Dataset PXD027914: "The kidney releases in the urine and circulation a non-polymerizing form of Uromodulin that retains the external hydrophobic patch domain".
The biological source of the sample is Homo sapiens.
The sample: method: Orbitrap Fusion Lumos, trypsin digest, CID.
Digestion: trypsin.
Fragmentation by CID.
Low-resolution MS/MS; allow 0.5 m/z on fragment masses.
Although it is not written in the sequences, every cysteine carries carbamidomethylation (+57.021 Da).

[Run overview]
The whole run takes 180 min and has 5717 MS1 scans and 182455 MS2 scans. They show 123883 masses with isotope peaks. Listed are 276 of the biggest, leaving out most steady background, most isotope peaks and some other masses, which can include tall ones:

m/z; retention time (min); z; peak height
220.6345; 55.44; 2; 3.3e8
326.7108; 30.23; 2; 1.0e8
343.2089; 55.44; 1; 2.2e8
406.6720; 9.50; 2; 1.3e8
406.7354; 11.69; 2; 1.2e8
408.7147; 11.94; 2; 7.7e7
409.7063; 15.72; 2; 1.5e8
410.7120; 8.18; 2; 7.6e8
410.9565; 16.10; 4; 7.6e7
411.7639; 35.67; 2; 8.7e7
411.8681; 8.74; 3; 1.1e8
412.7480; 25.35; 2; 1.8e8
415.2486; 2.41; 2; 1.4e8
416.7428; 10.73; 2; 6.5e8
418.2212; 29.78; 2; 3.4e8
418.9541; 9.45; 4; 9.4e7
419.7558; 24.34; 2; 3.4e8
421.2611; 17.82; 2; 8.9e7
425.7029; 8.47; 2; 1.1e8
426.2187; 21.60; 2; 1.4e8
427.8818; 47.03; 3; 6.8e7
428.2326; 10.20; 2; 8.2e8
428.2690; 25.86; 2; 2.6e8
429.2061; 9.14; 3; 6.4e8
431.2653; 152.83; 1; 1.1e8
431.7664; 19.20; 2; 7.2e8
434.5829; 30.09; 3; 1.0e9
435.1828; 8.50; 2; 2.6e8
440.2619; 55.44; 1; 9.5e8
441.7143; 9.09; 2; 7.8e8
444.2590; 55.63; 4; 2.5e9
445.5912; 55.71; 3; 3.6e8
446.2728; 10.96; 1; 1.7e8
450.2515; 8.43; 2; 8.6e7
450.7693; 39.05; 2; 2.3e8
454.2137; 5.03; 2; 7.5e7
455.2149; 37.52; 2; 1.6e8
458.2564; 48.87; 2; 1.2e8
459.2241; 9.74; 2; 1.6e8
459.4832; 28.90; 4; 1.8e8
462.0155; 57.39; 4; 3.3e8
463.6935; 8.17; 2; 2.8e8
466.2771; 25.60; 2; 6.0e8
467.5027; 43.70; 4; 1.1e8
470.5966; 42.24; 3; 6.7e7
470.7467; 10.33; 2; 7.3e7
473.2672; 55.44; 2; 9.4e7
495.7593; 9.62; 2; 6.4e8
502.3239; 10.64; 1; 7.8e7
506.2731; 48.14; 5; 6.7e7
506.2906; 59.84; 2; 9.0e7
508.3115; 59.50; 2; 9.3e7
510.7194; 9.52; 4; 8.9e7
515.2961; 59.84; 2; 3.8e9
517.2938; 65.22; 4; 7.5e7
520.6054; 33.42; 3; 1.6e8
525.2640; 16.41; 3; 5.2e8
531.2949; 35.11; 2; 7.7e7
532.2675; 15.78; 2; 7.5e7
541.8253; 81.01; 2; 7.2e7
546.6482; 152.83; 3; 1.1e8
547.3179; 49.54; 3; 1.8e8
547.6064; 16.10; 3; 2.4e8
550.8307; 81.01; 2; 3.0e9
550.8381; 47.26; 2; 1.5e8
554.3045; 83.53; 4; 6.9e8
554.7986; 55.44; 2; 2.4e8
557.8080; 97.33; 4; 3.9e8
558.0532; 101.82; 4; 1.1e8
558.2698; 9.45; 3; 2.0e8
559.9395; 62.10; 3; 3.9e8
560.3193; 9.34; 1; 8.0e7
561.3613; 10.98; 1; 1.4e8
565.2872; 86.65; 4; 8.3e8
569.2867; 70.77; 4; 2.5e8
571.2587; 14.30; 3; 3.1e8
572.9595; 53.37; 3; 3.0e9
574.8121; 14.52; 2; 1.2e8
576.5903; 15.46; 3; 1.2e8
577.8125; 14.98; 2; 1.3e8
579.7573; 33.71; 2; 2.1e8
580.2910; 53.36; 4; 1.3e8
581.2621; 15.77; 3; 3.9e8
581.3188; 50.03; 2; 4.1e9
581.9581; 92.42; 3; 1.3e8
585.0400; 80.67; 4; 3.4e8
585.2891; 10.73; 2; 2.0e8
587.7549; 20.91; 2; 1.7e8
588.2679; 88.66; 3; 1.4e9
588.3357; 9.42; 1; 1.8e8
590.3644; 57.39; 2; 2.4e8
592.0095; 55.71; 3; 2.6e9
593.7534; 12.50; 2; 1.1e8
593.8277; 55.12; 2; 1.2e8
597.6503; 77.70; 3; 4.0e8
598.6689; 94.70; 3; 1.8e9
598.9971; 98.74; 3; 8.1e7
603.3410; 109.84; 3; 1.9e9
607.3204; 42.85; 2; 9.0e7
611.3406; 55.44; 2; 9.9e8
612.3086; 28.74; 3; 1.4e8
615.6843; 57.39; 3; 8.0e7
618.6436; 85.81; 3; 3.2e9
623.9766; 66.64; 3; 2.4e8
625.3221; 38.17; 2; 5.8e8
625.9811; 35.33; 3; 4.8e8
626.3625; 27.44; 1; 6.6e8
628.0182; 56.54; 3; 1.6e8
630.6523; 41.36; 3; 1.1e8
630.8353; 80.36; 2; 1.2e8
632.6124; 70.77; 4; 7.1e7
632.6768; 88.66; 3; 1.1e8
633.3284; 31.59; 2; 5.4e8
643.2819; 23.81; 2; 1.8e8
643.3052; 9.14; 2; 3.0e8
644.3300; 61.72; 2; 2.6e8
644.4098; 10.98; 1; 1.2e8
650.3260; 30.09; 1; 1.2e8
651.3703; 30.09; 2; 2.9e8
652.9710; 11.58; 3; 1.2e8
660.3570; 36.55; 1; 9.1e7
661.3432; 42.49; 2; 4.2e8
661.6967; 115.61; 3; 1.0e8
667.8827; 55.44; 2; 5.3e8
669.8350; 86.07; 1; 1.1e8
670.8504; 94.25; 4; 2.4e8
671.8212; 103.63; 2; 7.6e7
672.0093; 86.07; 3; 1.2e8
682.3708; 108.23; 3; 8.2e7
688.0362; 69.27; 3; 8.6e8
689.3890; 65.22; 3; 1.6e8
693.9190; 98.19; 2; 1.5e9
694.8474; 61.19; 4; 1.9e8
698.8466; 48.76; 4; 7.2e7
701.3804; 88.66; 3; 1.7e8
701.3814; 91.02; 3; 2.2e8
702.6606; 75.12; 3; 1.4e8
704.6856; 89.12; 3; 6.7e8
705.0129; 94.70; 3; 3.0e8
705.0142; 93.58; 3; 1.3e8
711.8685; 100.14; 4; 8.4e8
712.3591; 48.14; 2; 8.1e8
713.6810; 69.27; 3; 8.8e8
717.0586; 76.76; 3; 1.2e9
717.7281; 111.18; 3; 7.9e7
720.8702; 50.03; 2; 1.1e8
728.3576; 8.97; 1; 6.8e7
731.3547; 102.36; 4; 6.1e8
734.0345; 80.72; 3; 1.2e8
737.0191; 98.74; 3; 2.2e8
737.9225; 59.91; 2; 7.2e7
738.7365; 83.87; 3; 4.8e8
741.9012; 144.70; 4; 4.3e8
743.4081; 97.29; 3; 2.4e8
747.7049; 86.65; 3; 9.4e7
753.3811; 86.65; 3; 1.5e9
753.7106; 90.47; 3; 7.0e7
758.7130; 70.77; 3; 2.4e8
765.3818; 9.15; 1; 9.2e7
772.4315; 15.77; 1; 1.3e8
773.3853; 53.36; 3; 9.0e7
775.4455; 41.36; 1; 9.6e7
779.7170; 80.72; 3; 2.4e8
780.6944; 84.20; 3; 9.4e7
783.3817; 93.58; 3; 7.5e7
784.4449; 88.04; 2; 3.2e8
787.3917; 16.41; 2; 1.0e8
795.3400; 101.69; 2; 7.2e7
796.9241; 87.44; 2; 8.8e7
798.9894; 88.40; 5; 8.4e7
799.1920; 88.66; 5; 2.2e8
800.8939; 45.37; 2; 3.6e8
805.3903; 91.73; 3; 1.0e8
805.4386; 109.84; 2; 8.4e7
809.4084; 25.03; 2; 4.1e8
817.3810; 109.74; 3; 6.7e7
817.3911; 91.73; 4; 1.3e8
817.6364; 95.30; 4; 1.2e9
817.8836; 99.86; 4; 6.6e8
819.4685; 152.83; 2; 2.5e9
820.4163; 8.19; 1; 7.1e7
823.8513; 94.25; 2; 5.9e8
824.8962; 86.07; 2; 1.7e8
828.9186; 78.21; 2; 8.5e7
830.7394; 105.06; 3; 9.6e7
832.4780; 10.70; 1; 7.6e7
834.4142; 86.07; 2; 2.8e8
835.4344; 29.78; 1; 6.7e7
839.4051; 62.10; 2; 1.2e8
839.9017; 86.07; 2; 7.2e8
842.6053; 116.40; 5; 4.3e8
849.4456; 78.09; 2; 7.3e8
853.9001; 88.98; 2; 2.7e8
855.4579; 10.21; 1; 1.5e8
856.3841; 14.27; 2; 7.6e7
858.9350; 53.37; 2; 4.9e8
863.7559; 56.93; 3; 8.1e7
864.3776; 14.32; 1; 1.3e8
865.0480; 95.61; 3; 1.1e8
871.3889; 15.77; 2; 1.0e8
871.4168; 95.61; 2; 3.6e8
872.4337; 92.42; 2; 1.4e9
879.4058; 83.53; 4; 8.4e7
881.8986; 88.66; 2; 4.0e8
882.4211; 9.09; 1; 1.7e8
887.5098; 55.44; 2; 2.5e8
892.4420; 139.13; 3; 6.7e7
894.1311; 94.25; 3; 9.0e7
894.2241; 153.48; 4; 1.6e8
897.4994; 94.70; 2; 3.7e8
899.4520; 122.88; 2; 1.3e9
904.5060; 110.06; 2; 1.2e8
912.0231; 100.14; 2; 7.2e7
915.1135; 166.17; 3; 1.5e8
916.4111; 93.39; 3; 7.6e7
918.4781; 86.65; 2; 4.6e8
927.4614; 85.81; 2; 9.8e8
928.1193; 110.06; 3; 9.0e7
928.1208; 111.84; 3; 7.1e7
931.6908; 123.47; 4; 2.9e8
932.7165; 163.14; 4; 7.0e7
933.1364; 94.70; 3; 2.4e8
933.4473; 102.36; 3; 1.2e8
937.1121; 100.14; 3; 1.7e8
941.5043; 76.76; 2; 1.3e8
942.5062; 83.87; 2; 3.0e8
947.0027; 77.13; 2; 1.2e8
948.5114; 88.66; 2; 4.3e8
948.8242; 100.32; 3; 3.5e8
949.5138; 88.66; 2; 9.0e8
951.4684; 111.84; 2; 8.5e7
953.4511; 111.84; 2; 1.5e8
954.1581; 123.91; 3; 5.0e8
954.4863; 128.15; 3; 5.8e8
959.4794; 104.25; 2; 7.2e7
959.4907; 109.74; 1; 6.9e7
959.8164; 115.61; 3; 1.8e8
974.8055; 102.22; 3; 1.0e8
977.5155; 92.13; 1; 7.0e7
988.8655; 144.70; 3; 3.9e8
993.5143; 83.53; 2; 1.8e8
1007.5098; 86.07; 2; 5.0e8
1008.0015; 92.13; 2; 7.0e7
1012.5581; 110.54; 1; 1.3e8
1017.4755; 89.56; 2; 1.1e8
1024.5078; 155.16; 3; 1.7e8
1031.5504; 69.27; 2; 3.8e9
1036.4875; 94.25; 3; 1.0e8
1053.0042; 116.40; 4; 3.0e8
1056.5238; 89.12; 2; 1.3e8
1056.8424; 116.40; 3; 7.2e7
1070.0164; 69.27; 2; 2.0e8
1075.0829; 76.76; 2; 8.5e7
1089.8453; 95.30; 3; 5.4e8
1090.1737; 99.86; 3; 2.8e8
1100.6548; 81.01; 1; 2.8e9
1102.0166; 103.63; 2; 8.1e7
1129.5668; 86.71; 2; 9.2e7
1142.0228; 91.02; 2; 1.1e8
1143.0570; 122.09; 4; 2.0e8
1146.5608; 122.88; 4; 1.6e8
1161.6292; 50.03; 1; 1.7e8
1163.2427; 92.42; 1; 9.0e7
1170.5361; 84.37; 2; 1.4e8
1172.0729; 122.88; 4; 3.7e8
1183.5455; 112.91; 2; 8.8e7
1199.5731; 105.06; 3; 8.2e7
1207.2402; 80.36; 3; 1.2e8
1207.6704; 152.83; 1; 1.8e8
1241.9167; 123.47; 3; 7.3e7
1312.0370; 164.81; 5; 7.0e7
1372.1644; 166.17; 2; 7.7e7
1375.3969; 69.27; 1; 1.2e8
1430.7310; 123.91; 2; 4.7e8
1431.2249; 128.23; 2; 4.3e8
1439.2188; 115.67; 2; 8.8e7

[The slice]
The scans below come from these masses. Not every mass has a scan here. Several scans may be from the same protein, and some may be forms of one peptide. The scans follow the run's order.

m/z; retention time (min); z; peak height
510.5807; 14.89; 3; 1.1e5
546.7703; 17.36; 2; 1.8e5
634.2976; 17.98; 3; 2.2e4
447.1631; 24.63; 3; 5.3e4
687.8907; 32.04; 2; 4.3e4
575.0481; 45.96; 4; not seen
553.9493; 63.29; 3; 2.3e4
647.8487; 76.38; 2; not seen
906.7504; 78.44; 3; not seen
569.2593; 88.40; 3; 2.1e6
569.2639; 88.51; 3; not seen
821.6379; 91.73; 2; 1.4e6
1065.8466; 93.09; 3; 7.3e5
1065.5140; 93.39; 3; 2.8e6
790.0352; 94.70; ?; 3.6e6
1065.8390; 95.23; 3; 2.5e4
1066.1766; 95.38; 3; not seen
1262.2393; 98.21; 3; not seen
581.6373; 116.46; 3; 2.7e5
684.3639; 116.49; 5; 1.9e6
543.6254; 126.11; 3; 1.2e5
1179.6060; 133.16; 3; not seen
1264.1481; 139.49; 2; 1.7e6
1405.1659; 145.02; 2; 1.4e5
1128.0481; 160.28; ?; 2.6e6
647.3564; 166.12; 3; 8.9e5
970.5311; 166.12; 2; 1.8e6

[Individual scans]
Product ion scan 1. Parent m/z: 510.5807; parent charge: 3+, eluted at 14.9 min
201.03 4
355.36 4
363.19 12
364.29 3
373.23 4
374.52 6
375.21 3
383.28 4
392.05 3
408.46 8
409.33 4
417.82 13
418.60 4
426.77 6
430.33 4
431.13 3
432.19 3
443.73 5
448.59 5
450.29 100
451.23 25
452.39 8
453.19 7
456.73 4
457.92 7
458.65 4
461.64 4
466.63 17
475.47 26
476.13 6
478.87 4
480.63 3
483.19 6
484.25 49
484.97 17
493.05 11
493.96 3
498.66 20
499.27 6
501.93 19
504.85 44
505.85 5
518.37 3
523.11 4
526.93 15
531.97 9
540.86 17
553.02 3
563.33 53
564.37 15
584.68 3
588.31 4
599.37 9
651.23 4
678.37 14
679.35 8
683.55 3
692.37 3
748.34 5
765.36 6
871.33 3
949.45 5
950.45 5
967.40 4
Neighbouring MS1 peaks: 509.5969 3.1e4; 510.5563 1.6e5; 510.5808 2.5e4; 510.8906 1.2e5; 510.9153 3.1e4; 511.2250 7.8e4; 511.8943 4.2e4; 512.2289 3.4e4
Fragment matches: no assignments
Top candidate: none found

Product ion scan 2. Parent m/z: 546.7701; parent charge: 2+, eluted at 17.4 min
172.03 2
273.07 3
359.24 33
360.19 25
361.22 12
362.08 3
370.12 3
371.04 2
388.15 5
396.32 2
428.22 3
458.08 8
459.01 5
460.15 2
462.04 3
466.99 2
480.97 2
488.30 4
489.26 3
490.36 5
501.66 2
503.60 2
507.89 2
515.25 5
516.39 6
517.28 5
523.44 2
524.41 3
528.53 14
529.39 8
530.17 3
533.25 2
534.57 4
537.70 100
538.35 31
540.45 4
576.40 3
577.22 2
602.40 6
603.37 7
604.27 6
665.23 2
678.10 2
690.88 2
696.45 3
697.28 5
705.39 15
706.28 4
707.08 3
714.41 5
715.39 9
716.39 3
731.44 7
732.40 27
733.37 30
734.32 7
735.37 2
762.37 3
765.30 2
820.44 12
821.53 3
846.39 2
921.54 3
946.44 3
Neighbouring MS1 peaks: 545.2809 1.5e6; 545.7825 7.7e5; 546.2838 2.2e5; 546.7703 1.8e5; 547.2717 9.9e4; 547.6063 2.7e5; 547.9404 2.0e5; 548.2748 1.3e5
Fragment matches: [(516.39, "y5"), (603.37, "y6"), (359.24, "b4"), (490.36, "b5"), (705.39, "b8"), (762.37, "b9"), (946.44, "y10-17"), (537.70, "precursor-18^2+"), (706.28, "b8 M+1")]
Top candidate: EAASMSGAGRR - good, 90%
Source protein: Prolow-density lipoprotein receptor-related protein 1 (LRP1, Q07954)

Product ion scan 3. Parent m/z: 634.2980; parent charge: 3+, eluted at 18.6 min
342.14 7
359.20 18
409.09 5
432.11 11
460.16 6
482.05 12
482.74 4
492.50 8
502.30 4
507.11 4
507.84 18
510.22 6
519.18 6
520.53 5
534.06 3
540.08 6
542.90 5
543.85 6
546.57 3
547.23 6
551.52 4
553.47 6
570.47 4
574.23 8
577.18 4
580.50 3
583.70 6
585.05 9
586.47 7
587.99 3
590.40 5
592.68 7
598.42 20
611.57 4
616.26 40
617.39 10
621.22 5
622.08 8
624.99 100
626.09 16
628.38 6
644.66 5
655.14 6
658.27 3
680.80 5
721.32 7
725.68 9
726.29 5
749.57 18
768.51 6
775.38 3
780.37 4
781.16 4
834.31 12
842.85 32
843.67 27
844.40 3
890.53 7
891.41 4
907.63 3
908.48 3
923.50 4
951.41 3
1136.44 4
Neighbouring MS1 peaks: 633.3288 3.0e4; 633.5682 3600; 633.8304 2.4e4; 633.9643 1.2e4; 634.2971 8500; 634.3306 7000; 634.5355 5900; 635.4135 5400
Fragment matches: no assignments
Top candidate: unidentified

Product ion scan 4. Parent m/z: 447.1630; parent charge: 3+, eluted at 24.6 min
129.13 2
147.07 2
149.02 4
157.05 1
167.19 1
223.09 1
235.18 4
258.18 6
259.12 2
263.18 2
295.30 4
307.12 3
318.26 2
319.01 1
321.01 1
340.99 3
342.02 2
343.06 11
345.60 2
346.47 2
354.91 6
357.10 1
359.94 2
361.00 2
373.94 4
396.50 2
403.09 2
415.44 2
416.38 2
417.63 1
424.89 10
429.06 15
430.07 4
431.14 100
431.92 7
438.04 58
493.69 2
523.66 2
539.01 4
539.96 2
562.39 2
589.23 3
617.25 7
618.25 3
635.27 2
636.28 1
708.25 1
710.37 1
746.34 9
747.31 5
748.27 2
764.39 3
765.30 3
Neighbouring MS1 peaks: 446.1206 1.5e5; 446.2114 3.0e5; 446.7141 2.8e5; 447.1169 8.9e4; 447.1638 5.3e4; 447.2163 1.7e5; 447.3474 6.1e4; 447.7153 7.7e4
Fragment matches: no assignments
Top candidate: unknown

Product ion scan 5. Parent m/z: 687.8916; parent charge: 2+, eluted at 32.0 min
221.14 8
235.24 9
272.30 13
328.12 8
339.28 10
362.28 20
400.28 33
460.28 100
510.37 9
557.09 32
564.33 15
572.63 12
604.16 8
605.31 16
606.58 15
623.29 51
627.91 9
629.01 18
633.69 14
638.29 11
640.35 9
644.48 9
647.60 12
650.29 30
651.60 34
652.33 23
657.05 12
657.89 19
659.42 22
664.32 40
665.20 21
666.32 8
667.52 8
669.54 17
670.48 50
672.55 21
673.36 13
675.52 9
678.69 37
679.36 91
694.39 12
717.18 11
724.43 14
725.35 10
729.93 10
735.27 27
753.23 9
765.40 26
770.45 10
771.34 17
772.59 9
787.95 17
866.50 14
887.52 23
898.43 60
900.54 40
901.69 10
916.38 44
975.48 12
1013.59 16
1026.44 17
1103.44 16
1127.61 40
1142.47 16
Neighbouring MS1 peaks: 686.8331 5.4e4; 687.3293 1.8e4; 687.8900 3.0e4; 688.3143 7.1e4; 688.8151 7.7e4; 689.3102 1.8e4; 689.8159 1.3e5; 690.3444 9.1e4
Fragment matches: [(272.30, "y2"), (400.28, "y3"), (900.54, "y8"), (1013.59, "y9"), (557.09, "y10^2+"), (606.58, "y11^2+"), (362.28, "b3"), (975.48, "b9"), (672.55, "b6-18"), (235.24, "a2"), (679.36, "precursor-18^2+"), (901.69, "y8 M+1")]
Top candidate: YVVISQGLDKPR - good, 85%
Source protein: Prolow-density lipoprotein receptor-related protein 1 (LRP1, Q07954)

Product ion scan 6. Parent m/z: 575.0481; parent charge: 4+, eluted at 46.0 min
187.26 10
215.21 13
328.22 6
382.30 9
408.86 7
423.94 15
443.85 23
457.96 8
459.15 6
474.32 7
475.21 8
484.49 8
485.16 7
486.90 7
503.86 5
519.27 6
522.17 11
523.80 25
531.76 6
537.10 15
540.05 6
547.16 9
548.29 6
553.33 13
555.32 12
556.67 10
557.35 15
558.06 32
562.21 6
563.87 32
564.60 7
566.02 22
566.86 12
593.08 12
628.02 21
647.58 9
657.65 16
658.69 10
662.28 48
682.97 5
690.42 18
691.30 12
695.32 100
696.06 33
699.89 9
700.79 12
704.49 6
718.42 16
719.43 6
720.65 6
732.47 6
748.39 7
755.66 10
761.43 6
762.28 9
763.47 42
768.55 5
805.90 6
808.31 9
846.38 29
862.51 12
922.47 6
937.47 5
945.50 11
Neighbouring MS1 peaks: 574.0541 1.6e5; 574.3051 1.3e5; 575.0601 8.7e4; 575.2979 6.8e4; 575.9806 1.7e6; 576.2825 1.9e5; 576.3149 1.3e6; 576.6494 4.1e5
Fragment matches: no assignments
Top candidate: no peptide assigned

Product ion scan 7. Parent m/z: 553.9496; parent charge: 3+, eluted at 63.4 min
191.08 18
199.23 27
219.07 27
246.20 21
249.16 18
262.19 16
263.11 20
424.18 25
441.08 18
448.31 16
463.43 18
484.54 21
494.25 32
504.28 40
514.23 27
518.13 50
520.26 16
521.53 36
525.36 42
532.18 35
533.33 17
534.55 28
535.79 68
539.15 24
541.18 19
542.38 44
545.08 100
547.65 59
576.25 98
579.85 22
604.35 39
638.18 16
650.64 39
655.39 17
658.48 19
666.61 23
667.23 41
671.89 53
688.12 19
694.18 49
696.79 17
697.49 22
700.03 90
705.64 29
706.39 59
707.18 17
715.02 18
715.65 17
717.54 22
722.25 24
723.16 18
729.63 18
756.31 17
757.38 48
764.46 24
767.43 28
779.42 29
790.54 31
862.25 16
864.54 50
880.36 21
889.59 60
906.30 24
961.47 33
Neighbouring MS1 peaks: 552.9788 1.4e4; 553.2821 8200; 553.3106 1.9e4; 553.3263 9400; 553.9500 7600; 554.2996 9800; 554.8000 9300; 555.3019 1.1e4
Fragment matches: no assignments
Top candidate: no confident match

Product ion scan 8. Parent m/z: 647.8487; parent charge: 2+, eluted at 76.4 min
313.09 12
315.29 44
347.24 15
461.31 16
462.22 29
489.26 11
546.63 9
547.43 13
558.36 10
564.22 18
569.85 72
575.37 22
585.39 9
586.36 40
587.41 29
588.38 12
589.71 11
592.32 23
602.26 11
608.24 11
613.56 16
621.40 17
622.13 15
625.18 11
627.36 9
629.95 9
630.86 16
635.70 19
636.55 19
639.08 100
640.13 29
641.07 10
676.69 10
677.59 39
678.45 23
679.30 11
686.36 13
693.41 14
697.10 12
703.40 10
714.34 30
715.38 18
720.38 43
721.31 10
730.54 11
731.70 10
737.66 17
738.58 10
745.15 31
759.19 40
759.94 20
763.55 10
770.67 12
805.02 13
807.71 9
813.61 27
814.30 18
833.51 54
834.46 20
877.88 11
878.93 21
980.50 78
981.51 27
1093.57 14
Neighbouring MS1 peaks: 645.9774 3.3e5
Fragment matches: [(347.24, "y3"), (461.31, "y4"), (592.32, "y5"), (720.38, "y6"), (833.51, "y7"), (980.50, "y8"), (315.29, "b3"), (462.22, "b4"), (575.37, "b5"), (703.40, "b6"), (558.36, "b5-17"), (639.08, "precursor-18^2+"), (721.31, "y6 M+1"), (981.51, "y8 M+1")]
Top candidate: SQVFLKMNSLQ - firm, 99%

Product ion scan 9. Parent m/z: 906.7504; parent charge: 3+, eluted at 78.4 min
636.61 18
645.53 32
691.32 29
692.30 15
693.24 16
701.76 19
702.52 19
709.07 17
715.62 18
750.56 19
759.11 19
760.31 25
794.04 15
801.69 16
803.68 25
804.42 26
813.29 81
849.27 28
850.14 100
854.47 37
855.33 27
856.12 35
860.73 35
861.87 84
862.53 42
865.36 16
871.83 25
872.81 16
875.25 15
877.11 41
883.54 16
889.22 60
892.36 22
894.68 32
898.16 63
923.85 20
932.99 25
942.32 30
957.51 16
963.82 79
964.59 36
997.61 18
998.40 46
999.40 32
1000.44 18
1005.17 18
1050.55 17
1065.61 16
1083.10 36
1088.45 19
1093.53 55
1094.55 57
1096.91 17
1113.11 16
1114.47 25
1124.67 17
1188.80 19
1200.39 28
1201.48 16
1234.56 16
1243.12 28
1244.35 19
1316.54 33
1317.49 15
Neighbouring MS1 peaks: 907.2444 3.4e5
Fragment matches: [(691.32, "y5"), (854.47, "y6"), (998.40, "y8"), (1200.39, "y10"), (813.29, "y14^2+"), (1093.53, "b9"), (645.53, "b11^2+"), (860.73, "b15^2+"), (889.22, "b16^2+"), (750.56, "b13-18^2+"), (692.30, "y5 M+1"), (999.40, "y8 M+1"), (1201.48, "y10 M+1")]
Top candidate: TELNYKNTEPVLDSDGSYFM(ox)YSK with an M+1 precursor - speculative, 20%; TELN(deam)YKNTEPVLDSDGSYFM(ox)YSK - speculative, 5%

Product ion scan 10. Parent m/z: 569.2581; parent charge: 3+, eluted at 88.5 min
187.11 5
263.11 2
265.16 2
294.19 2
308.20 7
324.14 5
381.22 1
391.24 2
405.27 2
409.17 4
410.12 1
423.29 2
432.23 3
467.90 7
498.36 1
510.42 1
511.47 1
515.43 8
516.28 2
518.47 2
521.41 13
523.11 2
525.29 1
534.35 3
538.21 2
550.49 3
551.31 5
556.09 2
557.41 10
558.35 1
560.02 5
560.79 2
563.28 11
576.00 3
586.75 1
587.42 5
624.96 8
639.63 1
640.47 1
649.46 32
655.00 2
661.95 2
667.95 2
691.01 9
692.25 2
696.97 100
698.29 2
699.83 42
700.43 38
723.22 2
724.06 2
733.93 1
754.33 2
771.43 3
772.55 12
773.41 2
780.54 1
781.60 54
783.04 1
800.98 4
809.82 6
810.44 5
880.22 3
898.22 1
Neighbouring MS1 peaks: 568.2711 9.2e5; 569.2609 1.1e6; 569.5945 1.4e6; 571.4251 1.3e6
Fragment matches: [(432.23, "y3"), (700.43, "y5"), (771.43, "y6"), (467.90, "y7^2+"), (576.00, "y9^2+"), (649.46, "y10^2+"), (699.83, "y11^2+"), (781.60, "y12^2+"), (521.41, "y12^3+"), (308.20, "b3"), (409.17, "b4"), (691.01, "y11-18^2+"), (391.24, "b4-18"), (538.21, "b5-18"), (772.55, "b7 or y12-18^2+"), (563.28, "precursor-18^3+"), (410.12, "b4 M+1")]
Top candidate: SGYTFTDYAMHWVK - firm, 99%

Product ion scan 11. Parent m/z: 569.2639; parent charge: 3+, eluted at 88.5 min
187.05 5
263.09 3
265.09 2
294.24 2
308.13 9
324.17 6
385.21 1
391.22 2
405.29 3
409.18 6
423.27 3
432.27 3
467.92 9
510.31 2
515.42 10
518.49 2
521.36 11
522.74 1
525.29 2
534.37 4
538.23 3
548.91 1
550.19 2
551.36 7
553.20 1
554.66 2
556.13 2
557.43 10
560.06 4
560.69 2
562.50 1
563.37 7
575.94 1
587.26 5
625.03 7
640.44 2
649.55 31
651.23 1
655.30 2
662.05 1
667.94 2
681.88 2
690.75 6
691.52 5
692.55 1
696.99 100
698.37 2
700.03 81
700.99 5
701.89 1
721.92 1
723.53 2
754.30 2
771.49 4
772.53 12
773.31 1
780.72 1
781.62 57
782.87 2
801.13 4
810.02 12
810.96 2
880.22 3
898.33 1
The same precursor as scan 10 and at about the same time. Recurring here: scan 10's b3, b4, y3, y7^2+, y10^2+, y11^2+, y12^2+ and y12^3+.
Fragment matches: [(432.27, "y3"), (467.92, "y7^2+"), (649.55, "y10^2+"), (700.03, "y11^2+"), (781.62, "y12^2+"), (521.36, "y12^3+"), (810.02, "y13^2+"), (308.13, "b3"), (409.18, "b4"), (556.13, "b5"), (551.36, "y4-18"), (515.42, "y12-18^3+"), (391.22, "b4-18"), (538.23, "b5-18"), (772.53, "y12-18^2+ or b7"), (563.37, "precursor-18^3+")]
Top candidate: SGYTFTDYAMHWVK - firm, 99%

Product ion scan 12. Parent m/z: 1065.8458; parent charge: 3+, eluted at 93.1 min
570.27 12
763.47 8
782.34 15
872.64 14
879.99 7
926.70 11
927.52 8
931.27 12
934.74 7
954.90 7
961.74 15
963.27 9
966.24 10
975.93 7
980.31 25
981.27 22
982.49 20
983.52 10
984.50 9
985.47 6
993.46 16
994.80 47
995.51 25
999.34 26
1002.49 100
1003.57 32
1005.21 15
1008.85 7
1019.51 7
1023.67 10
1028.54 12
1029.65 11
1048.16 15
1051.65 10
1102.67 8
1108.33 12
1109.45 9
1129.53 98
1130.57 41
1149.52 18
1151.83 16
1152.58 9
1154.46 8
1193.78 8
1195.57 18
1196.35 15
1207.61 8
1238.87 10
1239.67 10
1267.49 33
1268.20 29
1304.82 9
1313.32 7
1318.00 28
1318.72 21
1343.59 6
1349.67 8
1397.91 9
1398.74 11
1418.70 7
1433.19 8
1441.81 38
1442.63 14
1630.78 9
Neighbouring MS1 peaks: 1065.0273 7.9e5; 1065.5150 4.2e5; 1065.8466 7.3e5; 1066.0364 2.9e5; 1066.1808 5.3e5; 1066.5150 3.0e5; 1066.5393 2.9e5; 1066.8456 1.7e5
Fragment matches: [(570.27, "y6"), (763.47, "y13^2+"), (931.27, "y16^2+"), (994.80, "y18^2+"), (1051.65, "y19^2+"), (1195.57, "y22^2+"), (1267.49, "y24^2+"), (1318.00, "y25^2+"), (1441.81, "y27^2+"), (961.74, "y27^3+"), (999.34, "y28^3+"), (980.31, "b10"), (1207.61, "b12"), (1304.82, "b24-18^2+")]
Top candidate: VTISCTGSSSNIGAGYDVHWYQQ(deam)LPGTAPK - tentative, 40%; VTISCTGSSSNIGAGYDVHWYQ(deam)QLPGTAPK - speculative, 35%
Source protein: Immunoglobulin lambda variable 1-40 (IGLV1-40, P01703), if the peptide is right

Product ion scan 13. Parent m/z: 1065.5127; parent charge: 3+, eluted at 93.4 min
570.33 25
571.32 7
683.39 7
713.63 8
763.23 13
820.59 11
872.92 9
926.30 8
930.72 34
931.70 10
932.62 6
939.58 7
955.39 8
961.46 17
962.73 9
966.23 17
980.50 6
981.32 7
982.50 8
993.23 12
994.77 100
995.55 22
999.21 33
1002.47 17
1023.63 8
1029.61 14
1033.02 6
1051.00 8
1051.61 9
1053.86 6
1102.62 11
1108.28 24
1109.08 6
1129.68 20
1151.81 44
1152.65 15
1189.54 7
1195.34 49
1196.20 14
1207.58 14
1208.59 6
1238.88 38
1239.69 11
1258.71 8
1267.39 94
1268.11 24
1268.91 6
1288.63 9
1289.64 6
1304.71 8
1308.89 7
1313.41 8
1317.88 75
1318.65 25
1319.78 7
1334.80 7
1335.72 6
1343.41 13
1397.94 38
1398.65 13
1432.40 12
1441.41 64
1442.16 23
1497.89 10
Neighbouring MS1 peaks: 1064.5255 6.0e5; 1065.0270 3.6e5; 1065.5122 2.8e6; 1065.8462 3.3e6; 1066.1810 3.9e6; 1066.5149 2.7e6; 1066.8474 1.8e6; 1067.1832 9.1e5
Fragment matches: [(570.33, "y6"), (683.39, "y7"), (939.58, "y9"), (1102.62, "y10"), (1288.63, "y11"), (713.63, "y12^2+"), (763.23, "y13^2+"), (930.72, "y16^2+"), (966.23, "y17^2+"), (994.77, "y18^2+"), (1051.00, "y19^2+"), (1108.28, "y20^2+"), (1151.81, "y21^2+"), (1195.34, "y22^2+"), (1238.88, "y23^2+"), (1267.39, "y24^2+"), (1317.88, "y25^2+"), (1397.94, "y26^2+"), (1441.41, "y27^2+"), (961.46, "y27^3+"), (1497.89, "y28^2+"), (999.21, "y28^3+"), (980.50, "b10"), (1207.58, "b12"), (1313.41, "b24^2+"), (1189.54, "b12-18"), (571.32, "y6 M+1"), (1208.59, "b12 M+1"), (1289.64, "y11 M+1")]
Top candidate: VTISCTGSSSNIGAGYDVHWYQQLPGTAPK - firm, 99%
Source protein: Immunoglobulin lambda variable 1-40 (IGLV1-40, P01703)

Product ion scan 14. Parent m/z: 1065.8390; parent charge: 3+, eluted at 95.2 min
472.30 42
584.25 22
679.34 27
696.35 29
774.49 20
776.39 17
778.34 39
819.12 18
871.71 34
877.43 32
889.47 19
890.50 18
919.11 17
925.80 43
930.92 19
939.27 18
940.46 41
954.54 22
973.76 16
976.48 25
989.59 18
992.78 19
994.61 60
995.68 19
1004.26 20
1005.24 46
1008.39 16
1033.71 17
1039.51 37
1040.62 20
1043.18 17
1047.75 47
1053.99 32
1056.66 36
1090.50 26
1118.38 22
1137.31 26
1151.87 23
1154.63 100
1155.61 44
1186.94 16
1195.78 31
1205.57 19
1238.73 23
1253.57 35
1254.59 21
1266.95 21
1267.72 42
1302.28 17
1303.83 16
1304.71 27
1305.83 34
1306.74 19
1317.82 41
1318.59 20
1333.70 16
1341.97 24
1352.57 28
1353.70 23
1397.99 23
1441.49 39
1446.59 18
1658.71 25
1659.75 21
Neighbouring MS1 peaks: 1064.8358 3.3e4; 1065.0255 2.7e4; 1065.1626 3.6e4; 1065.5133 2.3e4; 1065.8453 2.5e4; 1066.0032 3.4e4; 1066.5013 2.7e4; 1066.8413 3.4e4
Fragment matches: [(940.46, "y9"), (930.92, "y16^2+"), (1151.87, "y21^2+"), (1195.78, "y22^2+"), (1267.72, "y24^2+"), (1397.99, "y26^2+"), (778.34, "b16^2+"), (1304.71, "b24-18^2+"), (1441.49, "b27^2+ or y27^2+")]
Top candidate: VTISCTGSSSNIGAGYDVHWYQQ(deam)LPGTAPK - speculative, 35%; VTISCTGSSSNIGAGYDVHWYQ(deam)QLPGTAPK - speculative, 30%; VTISCTGSSSN(deam)IGAGYDVHWYQQLPGTAPK - speculative, 10%
Source protein: Immunoglobulin lambda variable 1-40 (IGLV1-40, P01703), if the peptide is right

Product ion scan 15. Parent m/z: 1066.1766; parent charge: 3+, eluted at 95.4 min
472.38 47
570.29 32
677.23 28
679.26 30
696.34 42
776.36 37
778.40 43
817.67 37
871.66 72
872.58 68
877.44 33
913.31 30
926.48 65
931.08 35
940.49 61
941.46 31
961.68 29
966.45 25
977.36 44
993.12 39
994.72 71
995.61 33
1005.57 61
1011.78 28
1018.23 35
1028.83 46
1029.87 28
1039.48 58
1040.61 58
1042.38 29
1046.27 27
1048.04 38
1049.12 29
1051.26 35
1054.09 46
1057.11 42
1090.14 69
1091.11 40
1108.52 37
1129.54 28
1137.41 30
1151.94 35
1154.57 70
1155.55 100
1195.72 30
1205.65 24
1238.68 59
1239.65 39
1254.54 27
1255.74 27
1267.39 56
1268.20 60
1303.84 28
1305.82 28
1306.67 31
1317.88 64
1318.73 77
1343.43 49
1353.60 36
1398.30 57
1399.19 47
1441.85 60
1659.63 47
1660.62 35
Fragment matches: [(570.29, "y6"), (940.49, "y9"), (931.08, "y16^2+"), (966.45, "y17^2+"), (1108.52, "y20^2+"), (1151.94, "y21^2+"), (1195.72, "y22^2+"), (1398.30, "y26^2+"), (1441.85, "y27^2+"), (961.68, "y27^3+"), (778.40, "b16^2+"), (1042.38, "y19-18^2+"), (941.46, "y9 M+1")]
Top candidate: VTISCTGSSSNIGAGYDVHWYQ(deam)QLPGTAPK with an M+1 precursor - good, 85%
Source protein: Immunoglobulin lambda variable 1-40 (IGLV1-40, P01703)

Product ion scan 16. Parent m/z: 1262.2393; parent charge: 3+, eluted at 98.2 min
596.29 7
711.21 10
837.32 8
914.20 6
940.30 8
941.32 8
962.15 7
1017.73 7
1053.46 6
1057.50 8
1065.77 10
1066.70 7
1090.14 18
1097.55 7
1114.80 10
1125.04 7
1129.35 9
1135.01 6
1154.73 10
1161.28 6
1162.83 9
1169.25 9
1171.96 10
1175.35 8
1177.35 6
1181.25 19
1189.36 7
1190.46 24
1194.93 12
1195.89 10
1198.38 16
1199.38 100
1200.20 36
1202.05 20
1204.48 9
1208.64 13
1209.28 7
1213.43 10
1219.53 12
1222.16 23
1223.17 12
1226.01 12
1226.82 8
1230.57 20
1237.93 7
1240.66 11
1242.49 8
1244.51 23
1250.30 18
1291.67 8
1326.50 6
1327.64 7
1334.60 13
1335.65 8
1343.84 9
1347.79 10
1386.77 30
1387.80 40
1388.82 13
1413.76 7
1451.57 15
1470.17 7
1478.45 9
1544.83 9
Fragment matches: no assignments
Top candidate: unidentified

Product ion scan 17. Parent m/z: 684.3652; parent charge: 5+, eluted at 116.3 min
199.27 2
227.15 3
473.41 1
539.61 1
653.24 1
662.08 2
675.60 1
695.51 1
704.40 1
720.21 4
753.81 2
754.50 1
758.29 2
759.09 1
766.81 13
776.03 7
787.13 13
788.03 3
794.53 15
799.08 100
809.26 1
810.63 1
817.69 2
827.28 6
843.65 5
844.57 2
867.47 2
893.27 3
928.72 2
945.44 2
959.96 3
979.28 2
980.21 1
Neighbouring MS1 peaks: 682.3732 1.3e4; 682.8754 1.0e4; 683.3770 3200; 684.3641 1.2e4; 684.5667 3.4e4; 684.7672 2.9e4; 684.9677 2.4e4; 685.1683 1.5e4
Fragment matches: [(787.13, "y13^2+"), (843.65, "y14^2+"), (893.27, "y15^2+"), (928.72, "y16^2+"), (227.15, "b2")]
Top candidate: IIEGEPN(deam)LKVPGNVTAVLGETLKVPCHFPCK - fair, 65%; IIEGEPNLKVPGN(deam)VTAVLGETLKVPCHFPCK - speculative, 10%
Source protein: Polymeric immunoglobulin receptor (PIGR, P01833), if the peptide is right

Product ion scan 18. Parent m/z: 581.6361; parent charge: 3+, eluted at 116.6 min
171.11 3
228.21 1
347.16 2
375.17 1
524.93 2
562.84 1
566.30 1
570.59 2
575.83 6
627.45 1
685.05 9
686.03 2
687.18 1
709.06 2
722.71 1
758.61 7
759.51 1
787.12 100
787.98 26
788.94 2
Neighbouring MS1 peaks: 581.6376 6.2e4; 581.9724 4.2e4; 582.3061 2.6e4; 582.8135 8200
Fragment matches: [(685.05, "y12^2+"), (758.61, "y13^2+"), (787.12, "y14^2+"), (171.11, "b2"), (575.83, "precursor-18^3+")]
Top candidate: GLGFN(deam)LTELAEAEIHK - good, 85%
Source protein: Alpha-1-antiproteinase (SERPINA1, P34955, Bos taurus), a common contaminant

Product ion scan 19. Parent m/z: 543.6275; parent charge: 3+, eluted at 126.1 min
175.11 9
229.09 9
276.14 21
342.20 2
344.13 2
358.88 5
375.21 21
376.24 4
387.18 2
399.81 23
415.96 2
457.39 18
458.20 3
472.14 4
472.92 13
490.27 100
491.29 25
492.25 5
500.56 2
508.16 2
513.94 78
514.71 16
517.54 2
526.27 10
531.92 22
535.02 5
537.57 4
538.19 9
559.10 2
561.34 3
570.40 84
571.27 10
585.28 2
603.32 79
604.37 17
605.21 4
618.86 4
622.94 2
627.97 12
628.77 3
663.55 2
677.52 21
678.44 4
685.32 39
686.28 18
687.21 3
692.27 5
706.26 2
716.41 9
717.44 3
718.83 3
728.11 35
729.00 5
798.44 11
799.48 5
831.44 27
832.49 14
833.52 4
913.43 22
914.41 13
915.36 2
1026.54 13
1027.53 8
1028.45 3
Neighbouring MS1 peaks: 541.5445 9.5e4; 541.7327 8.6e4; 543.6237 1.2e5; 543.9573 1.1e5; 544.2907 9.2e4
Fragment matches: [(175.11, "y1"), (375.21, "y3"), (603.32, "y5"), (831.44, "y7"), (472.92, "y8^2+"), (229.09, "b2"), (685.32, "b6"), (798.44, "b7"), (399.81, "b7^2+"), (1026.54, "b9"), (513.94, "b9^2+"), (627.97, "b11^2+"), (728.11, "b13^2+"), (585.28, "y5-18"), (618.86, "b11-18^2+"), (718.83, "b13-18^2+"), (376.24, "y3 M+1"), (604.37, "y5 M+1"), (686.28, "b6 M+1"), (799.48, "b7 M+1"), (832.49, "y7 M+1")]
Top candidate: DLEILTLNNNNISR - firm, 99%
Source protein: Slit homolog 3 protein (SLIT3, O75094)

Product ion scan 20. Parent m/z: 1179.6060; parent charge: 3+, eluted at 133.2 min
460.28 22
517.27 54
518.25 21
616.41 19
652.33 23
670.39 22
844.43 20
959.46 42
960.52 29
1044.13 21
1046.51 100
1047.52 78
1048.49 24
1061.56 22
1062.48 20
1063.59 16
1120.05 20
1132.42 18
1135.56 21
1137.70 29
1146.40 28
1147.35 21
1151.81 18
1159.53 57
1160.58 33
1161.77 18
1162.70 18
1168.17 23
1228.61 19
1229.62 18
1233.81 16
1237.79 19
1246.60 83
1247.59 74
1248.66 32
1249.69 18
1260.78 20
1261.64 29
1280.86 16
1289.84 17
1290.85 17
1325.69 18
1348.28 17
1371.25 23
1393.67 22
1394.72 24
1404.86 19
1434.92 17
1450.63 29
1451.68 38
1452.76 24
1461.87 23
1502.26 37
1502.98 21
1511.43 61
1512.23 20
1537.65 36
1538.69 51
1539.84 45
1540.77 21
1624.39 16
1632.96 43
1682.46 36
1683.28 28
Fragment matches: no assignments
Top candidate: unassigned

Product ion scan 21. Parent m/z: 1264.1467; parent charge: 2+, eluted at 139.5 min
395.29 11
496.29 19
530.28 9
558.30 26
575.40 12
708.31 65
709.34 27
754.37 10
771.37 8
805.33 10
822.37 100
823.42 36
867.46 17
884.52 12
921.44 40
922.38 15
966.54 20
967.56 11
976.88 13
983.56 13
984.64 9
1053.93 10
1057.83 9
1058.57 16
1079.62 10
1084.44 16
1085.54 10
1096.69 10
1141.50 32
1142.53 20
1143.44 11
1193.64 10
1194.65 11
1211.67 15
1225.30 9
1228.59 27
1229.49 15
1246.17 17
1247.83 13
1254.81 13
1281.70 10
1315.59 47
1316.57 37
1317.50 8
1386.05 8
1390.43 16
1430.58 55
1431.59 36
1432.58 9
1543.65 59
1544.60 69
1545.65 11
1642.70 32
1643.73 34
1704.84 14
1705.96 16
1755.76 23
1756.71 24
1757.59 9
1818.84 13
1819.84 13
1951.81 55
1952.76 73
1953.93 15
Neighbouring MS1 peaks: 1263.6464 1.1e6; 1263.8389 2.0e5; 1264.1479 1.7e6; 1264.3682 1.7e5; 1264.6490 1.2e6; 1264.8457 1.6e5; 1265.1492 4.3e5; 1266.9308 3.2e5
Fragment matches: [(496.29, "y4"), (708.31, "y6"), (922.38, "y8"), (1142.53, "y10"), (1229.49, "y11"), (1316.57, "y12"), (1431.59, "y13"), (1544.60, "y14"), (1643.73, "y15"), (822.37, "y15^2+"), (1952.76, "y18"), (976.88, "y18^2+"), (1058.57, "y19^2+"), (575.40, "b5"), (771.37, "b7"), (884.52, "b8"), (983.56, "b9"), (1096.69, "b10"), (1211.67, "b11"), (1704.84, "b16"), (805.33, "y7-18"), (395.29, "b4-17"), (558.30, "b5-17"), (754.37, "b7-17"), (867.46, "b8-17"), (966.54, "b9-17"), (1079.62, "b10-17"), (1193.64, "b11-18"), (1194.65, "b11-17"), (1281.70, "b12-17"), (709.34, "y6 M+1"), (967.56, "b9-17 M+1"), (984.64, "b9 M+1"), (1143.44, "y10 M+1"), (1317.50, "y12 M+1"), (1432.58, "y13 M+1"), (1545.65, "y14 M+1"), (1705.96, "b16 M+1"), (1953.93, "y18 M+1")]
Top candidate: QIGLYPVLVIDSSGYVN(deam)PN(deam)YTGR - tentative, 50%; QIGLYPVLVIDSSGYVNPN(deam)YTGR with an M+1 precursor - tentative, 40%
Source protein: Polymeric immunoglobulin receptor (PIGR, P01833)

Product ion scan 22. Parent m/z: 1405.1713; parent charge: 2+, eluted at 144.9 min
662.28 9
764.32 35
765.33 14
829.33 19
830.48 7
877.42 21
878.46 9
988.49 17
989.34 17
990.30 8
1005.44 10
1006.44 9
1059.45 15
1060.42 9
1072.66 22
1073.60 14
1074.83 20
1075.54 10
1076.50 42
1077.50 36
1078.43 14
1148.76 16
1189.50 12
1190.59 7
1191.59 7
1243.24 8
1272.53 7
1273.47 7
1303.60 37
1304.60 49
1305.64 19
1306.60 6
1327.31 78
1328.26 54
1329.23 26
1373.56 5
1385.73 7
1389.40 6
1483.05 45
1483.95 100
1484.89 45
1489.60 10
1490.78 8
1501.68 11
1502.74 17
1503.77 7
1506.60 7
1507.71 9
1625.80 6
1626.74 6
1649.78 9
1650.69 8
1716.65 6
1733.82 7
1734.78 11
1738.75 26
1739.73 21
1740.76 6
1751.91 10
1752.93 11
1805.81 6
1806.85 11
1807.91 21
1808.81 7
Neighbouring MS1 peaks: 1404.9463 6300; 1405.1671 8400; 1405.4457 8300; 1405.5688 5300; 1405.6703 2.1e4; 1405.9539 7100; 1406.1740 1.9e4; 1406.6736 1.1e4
Fragment matches: [(764.32, "y7"), (877.42, "y8"), (1005.44, "y9"), (1076.50, "y10"), (1189.50, "y11"), (1303.60, "y12"), (1501.68, "y14"), (1806.85, "y17"), (1074.83, "y20^2+"), (662.28, "b6"), (1506.60, "b14"), (1733.82, "b16"), (988.49, "y9-17"), (1059.45, "y10-17"), (1385.73, "y13-17"), (1489.60, "b14-17"), (1716.65, "b16-17"), (765.33, "y7 M+1"), (878.46, "y8 M+1"), (1077.50, "y10 M+1"), (1190.59, "y11 M+1"), (1490.78, "b14-17 M+1"), (1507.71, "b14 M+1")]
Top candidate: ANLTN(deam)FPEN(deam)GTFVVNIAQLSQDDSGR - speculative, 25%; AN(deam)LTNFPEN(deam)GTFVVNIAQLSQDDSGR - speculative, 25%; ANLTNFPEN(deam)GTFVVN(deam)IAQLSQDDSGR - speculative, 15%; ANLTNFPEN(deam)GTFVVNIAQ(deam)LSQDDSGR - speculative, 5%
Source protein: Polymeric immunoglobulin receptor (PIGR, P01833), if the peptide is right

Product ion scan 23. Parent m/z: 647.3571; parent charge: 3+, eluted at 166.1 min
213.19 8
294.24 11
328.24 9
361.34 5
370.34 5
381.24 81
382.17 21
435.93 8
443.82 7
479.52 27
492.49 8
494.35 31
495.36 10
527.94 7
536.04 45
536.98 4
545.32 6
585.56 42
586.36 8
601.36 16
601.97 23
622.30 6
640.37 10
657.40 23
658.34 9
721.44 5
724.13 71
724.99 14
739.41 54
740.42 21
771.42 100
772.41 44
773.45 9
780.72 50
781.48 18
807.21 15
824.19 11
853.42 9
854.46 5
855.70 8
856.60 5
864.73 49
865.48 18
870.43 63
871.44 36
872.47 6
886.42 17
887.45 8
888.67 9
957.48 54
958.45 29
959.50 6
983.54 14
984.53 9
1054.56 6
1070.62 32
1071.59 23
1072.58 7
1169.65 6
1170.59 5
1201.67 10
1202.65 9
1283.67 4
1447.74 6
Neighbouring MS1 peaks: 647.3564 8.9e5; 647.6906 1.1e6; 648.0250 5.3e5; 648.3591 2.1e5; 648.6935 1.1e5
Fragment matches: [(294.24, "y2"), (381.24, "y3"), (494.35, "y4"), (657.40, "y5"), (771.42, "y6"), (870.43, "y7"), (435.93, "y7^2+"), (983.54, "y8"), (492.49, "y8^2+"), (1054.56, "y9"), (527.94, "y9^2+"), (1201.67, "y10"), (601.36, "y10^2+"), (807.21, "y14^2+"), (864.73, "y15^2+"), (213.19, "b2"), (328.24, "b3"), (640.37, "b6"), (739.41, "b7"), (370.34, "b7^2+"), (886.42, "b8"), (443.82, "b8^2+"), (957.48, "b9"), (479.52, "b9^2+"), (1070.62, "b10"), (536.04, "b10^2+"), (1169.65, "b11"), (585.56, "b11^2+"), (1283.67, "b12"), (724.13, "b13^2+"), (780.72, "b14^2+"), (824.19, "b15^2+"), (853.42, "y7-17"), (855.70, "y15-18^2+"), (622.30, "b6-18"), (721.44, "b7-18"), (888.67, "b16-18^2+"), (382.17, "y3 M+1"), (495.36, "y4 M+1"), (658.34, "y5 M+1"), (740.42, "b7 M+1"), (772.41, "y6 M+1"), (854.46, "y7-17 M+1"), (871.44, "y7 M+1"), (887.45, "b8 M+1"), (958.45, "b9 M+1"), (984.53, "y8 M+1"), (1071.59, "b10 M+1"), (1170.59, "b11 M+1"), (1202.65, "y10 M+1")]
Top candidate: VLDPNTVFALVNYISFK - firm, 99%
Source protein: Alpha-1-antiproteinase (SERPINA1, P34955, Bos taurus), a common contaminant

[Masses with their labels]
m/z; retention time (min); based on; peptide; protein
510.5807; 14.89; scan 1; unknown; -
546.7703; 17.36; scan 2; EAASMSGAGRR; LRP1
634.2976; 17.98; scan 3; unknown; -
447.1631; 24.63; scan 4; unknown; -
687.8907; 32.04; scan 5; YVVISQGLDKPR; LRP1
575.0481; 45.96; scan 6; unknown; -
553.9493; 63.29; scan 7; unknown; -
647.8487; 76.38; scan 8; SQVFLKMNSLQ; -
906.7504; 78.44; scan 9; TELNYKNTEPVLDSDGSYFM(ox)YSK with an M+1 precursor (only a guess); -
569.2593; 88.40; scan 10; SGYTFTDYAMHWVK; -
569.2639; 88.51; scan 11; SGYTFTDYAMHWVK; -
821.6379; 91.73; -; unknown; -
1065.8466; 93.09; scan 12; VTISCTGSSSNIGAGYDVHWYQQ(deam)LPGTAPK (only a guess); IGLV1-40, if the peptide is right
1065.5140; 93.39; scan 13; VTISCTGSSSNIGAGYDVHWYQQLPGTAPK; IGLV1-40
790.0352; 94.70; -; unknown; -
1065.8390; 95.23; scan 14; VTISCTGSSSNIGAGYDVHWYQQ(deam)LPGTAPK (only a guess); IGLV1-40, if the peptide is right
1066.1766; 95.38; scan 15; VTISCTGSSSNIGAGYDVHWYQ(deam)QLPGTAPK with an M+1 precursor; IGLV1-40
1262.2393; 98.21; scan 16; unknown; -
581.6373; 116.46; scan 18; GLGFN(deam)LTELAEAEIHK; SERPINA1 of Bos taurus, a contaminant
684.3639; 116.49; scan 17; IIEGEPN(deam)LKVPGNVTAVLGETLKVPCHFPCK (uncertain); PIGR, if the peptide is right
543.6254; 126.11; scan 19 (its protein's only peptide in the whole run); DLEILTLNNNNISR; SLIT3 (rests on one peptide)
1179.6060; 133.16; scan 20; unknown; -
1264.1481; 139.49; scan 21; QIGLYPVLVIDSSGYVN(deam)PN(deam)YTGR (uncertain); PIGR
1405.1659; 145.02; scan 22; ANLTN(deam)FPEN(deam)GTFVVNIAQLSQDDSGR (only a guess); PIGR, if the peptide is right
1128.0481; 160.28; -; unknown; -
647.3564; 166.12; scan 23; VLDPNTVFALVNYISFK; SERPINA1 of Bos taurus, a contaminant
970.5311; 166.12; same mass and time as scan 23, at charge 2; VLDPNTVFALVNYISFK; SERPINA1 of Bos taurus, a contaminant

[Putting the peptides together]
- Scans 2 and 5: 2 peptides of Prolow-density lipoprotein receptor-related protein 1 (LRP1, Q07954). These scans cover residues 1414-1424 and 2000-2011 of its 4544 residues.
- Scans 18 and 23: 2 peptides of Alpha-1-antiproteinase (SERPINA1, P34955, Bos taurus), a common contaminant. These scans cover residues 101-116 and 197-213 of its 416 residues.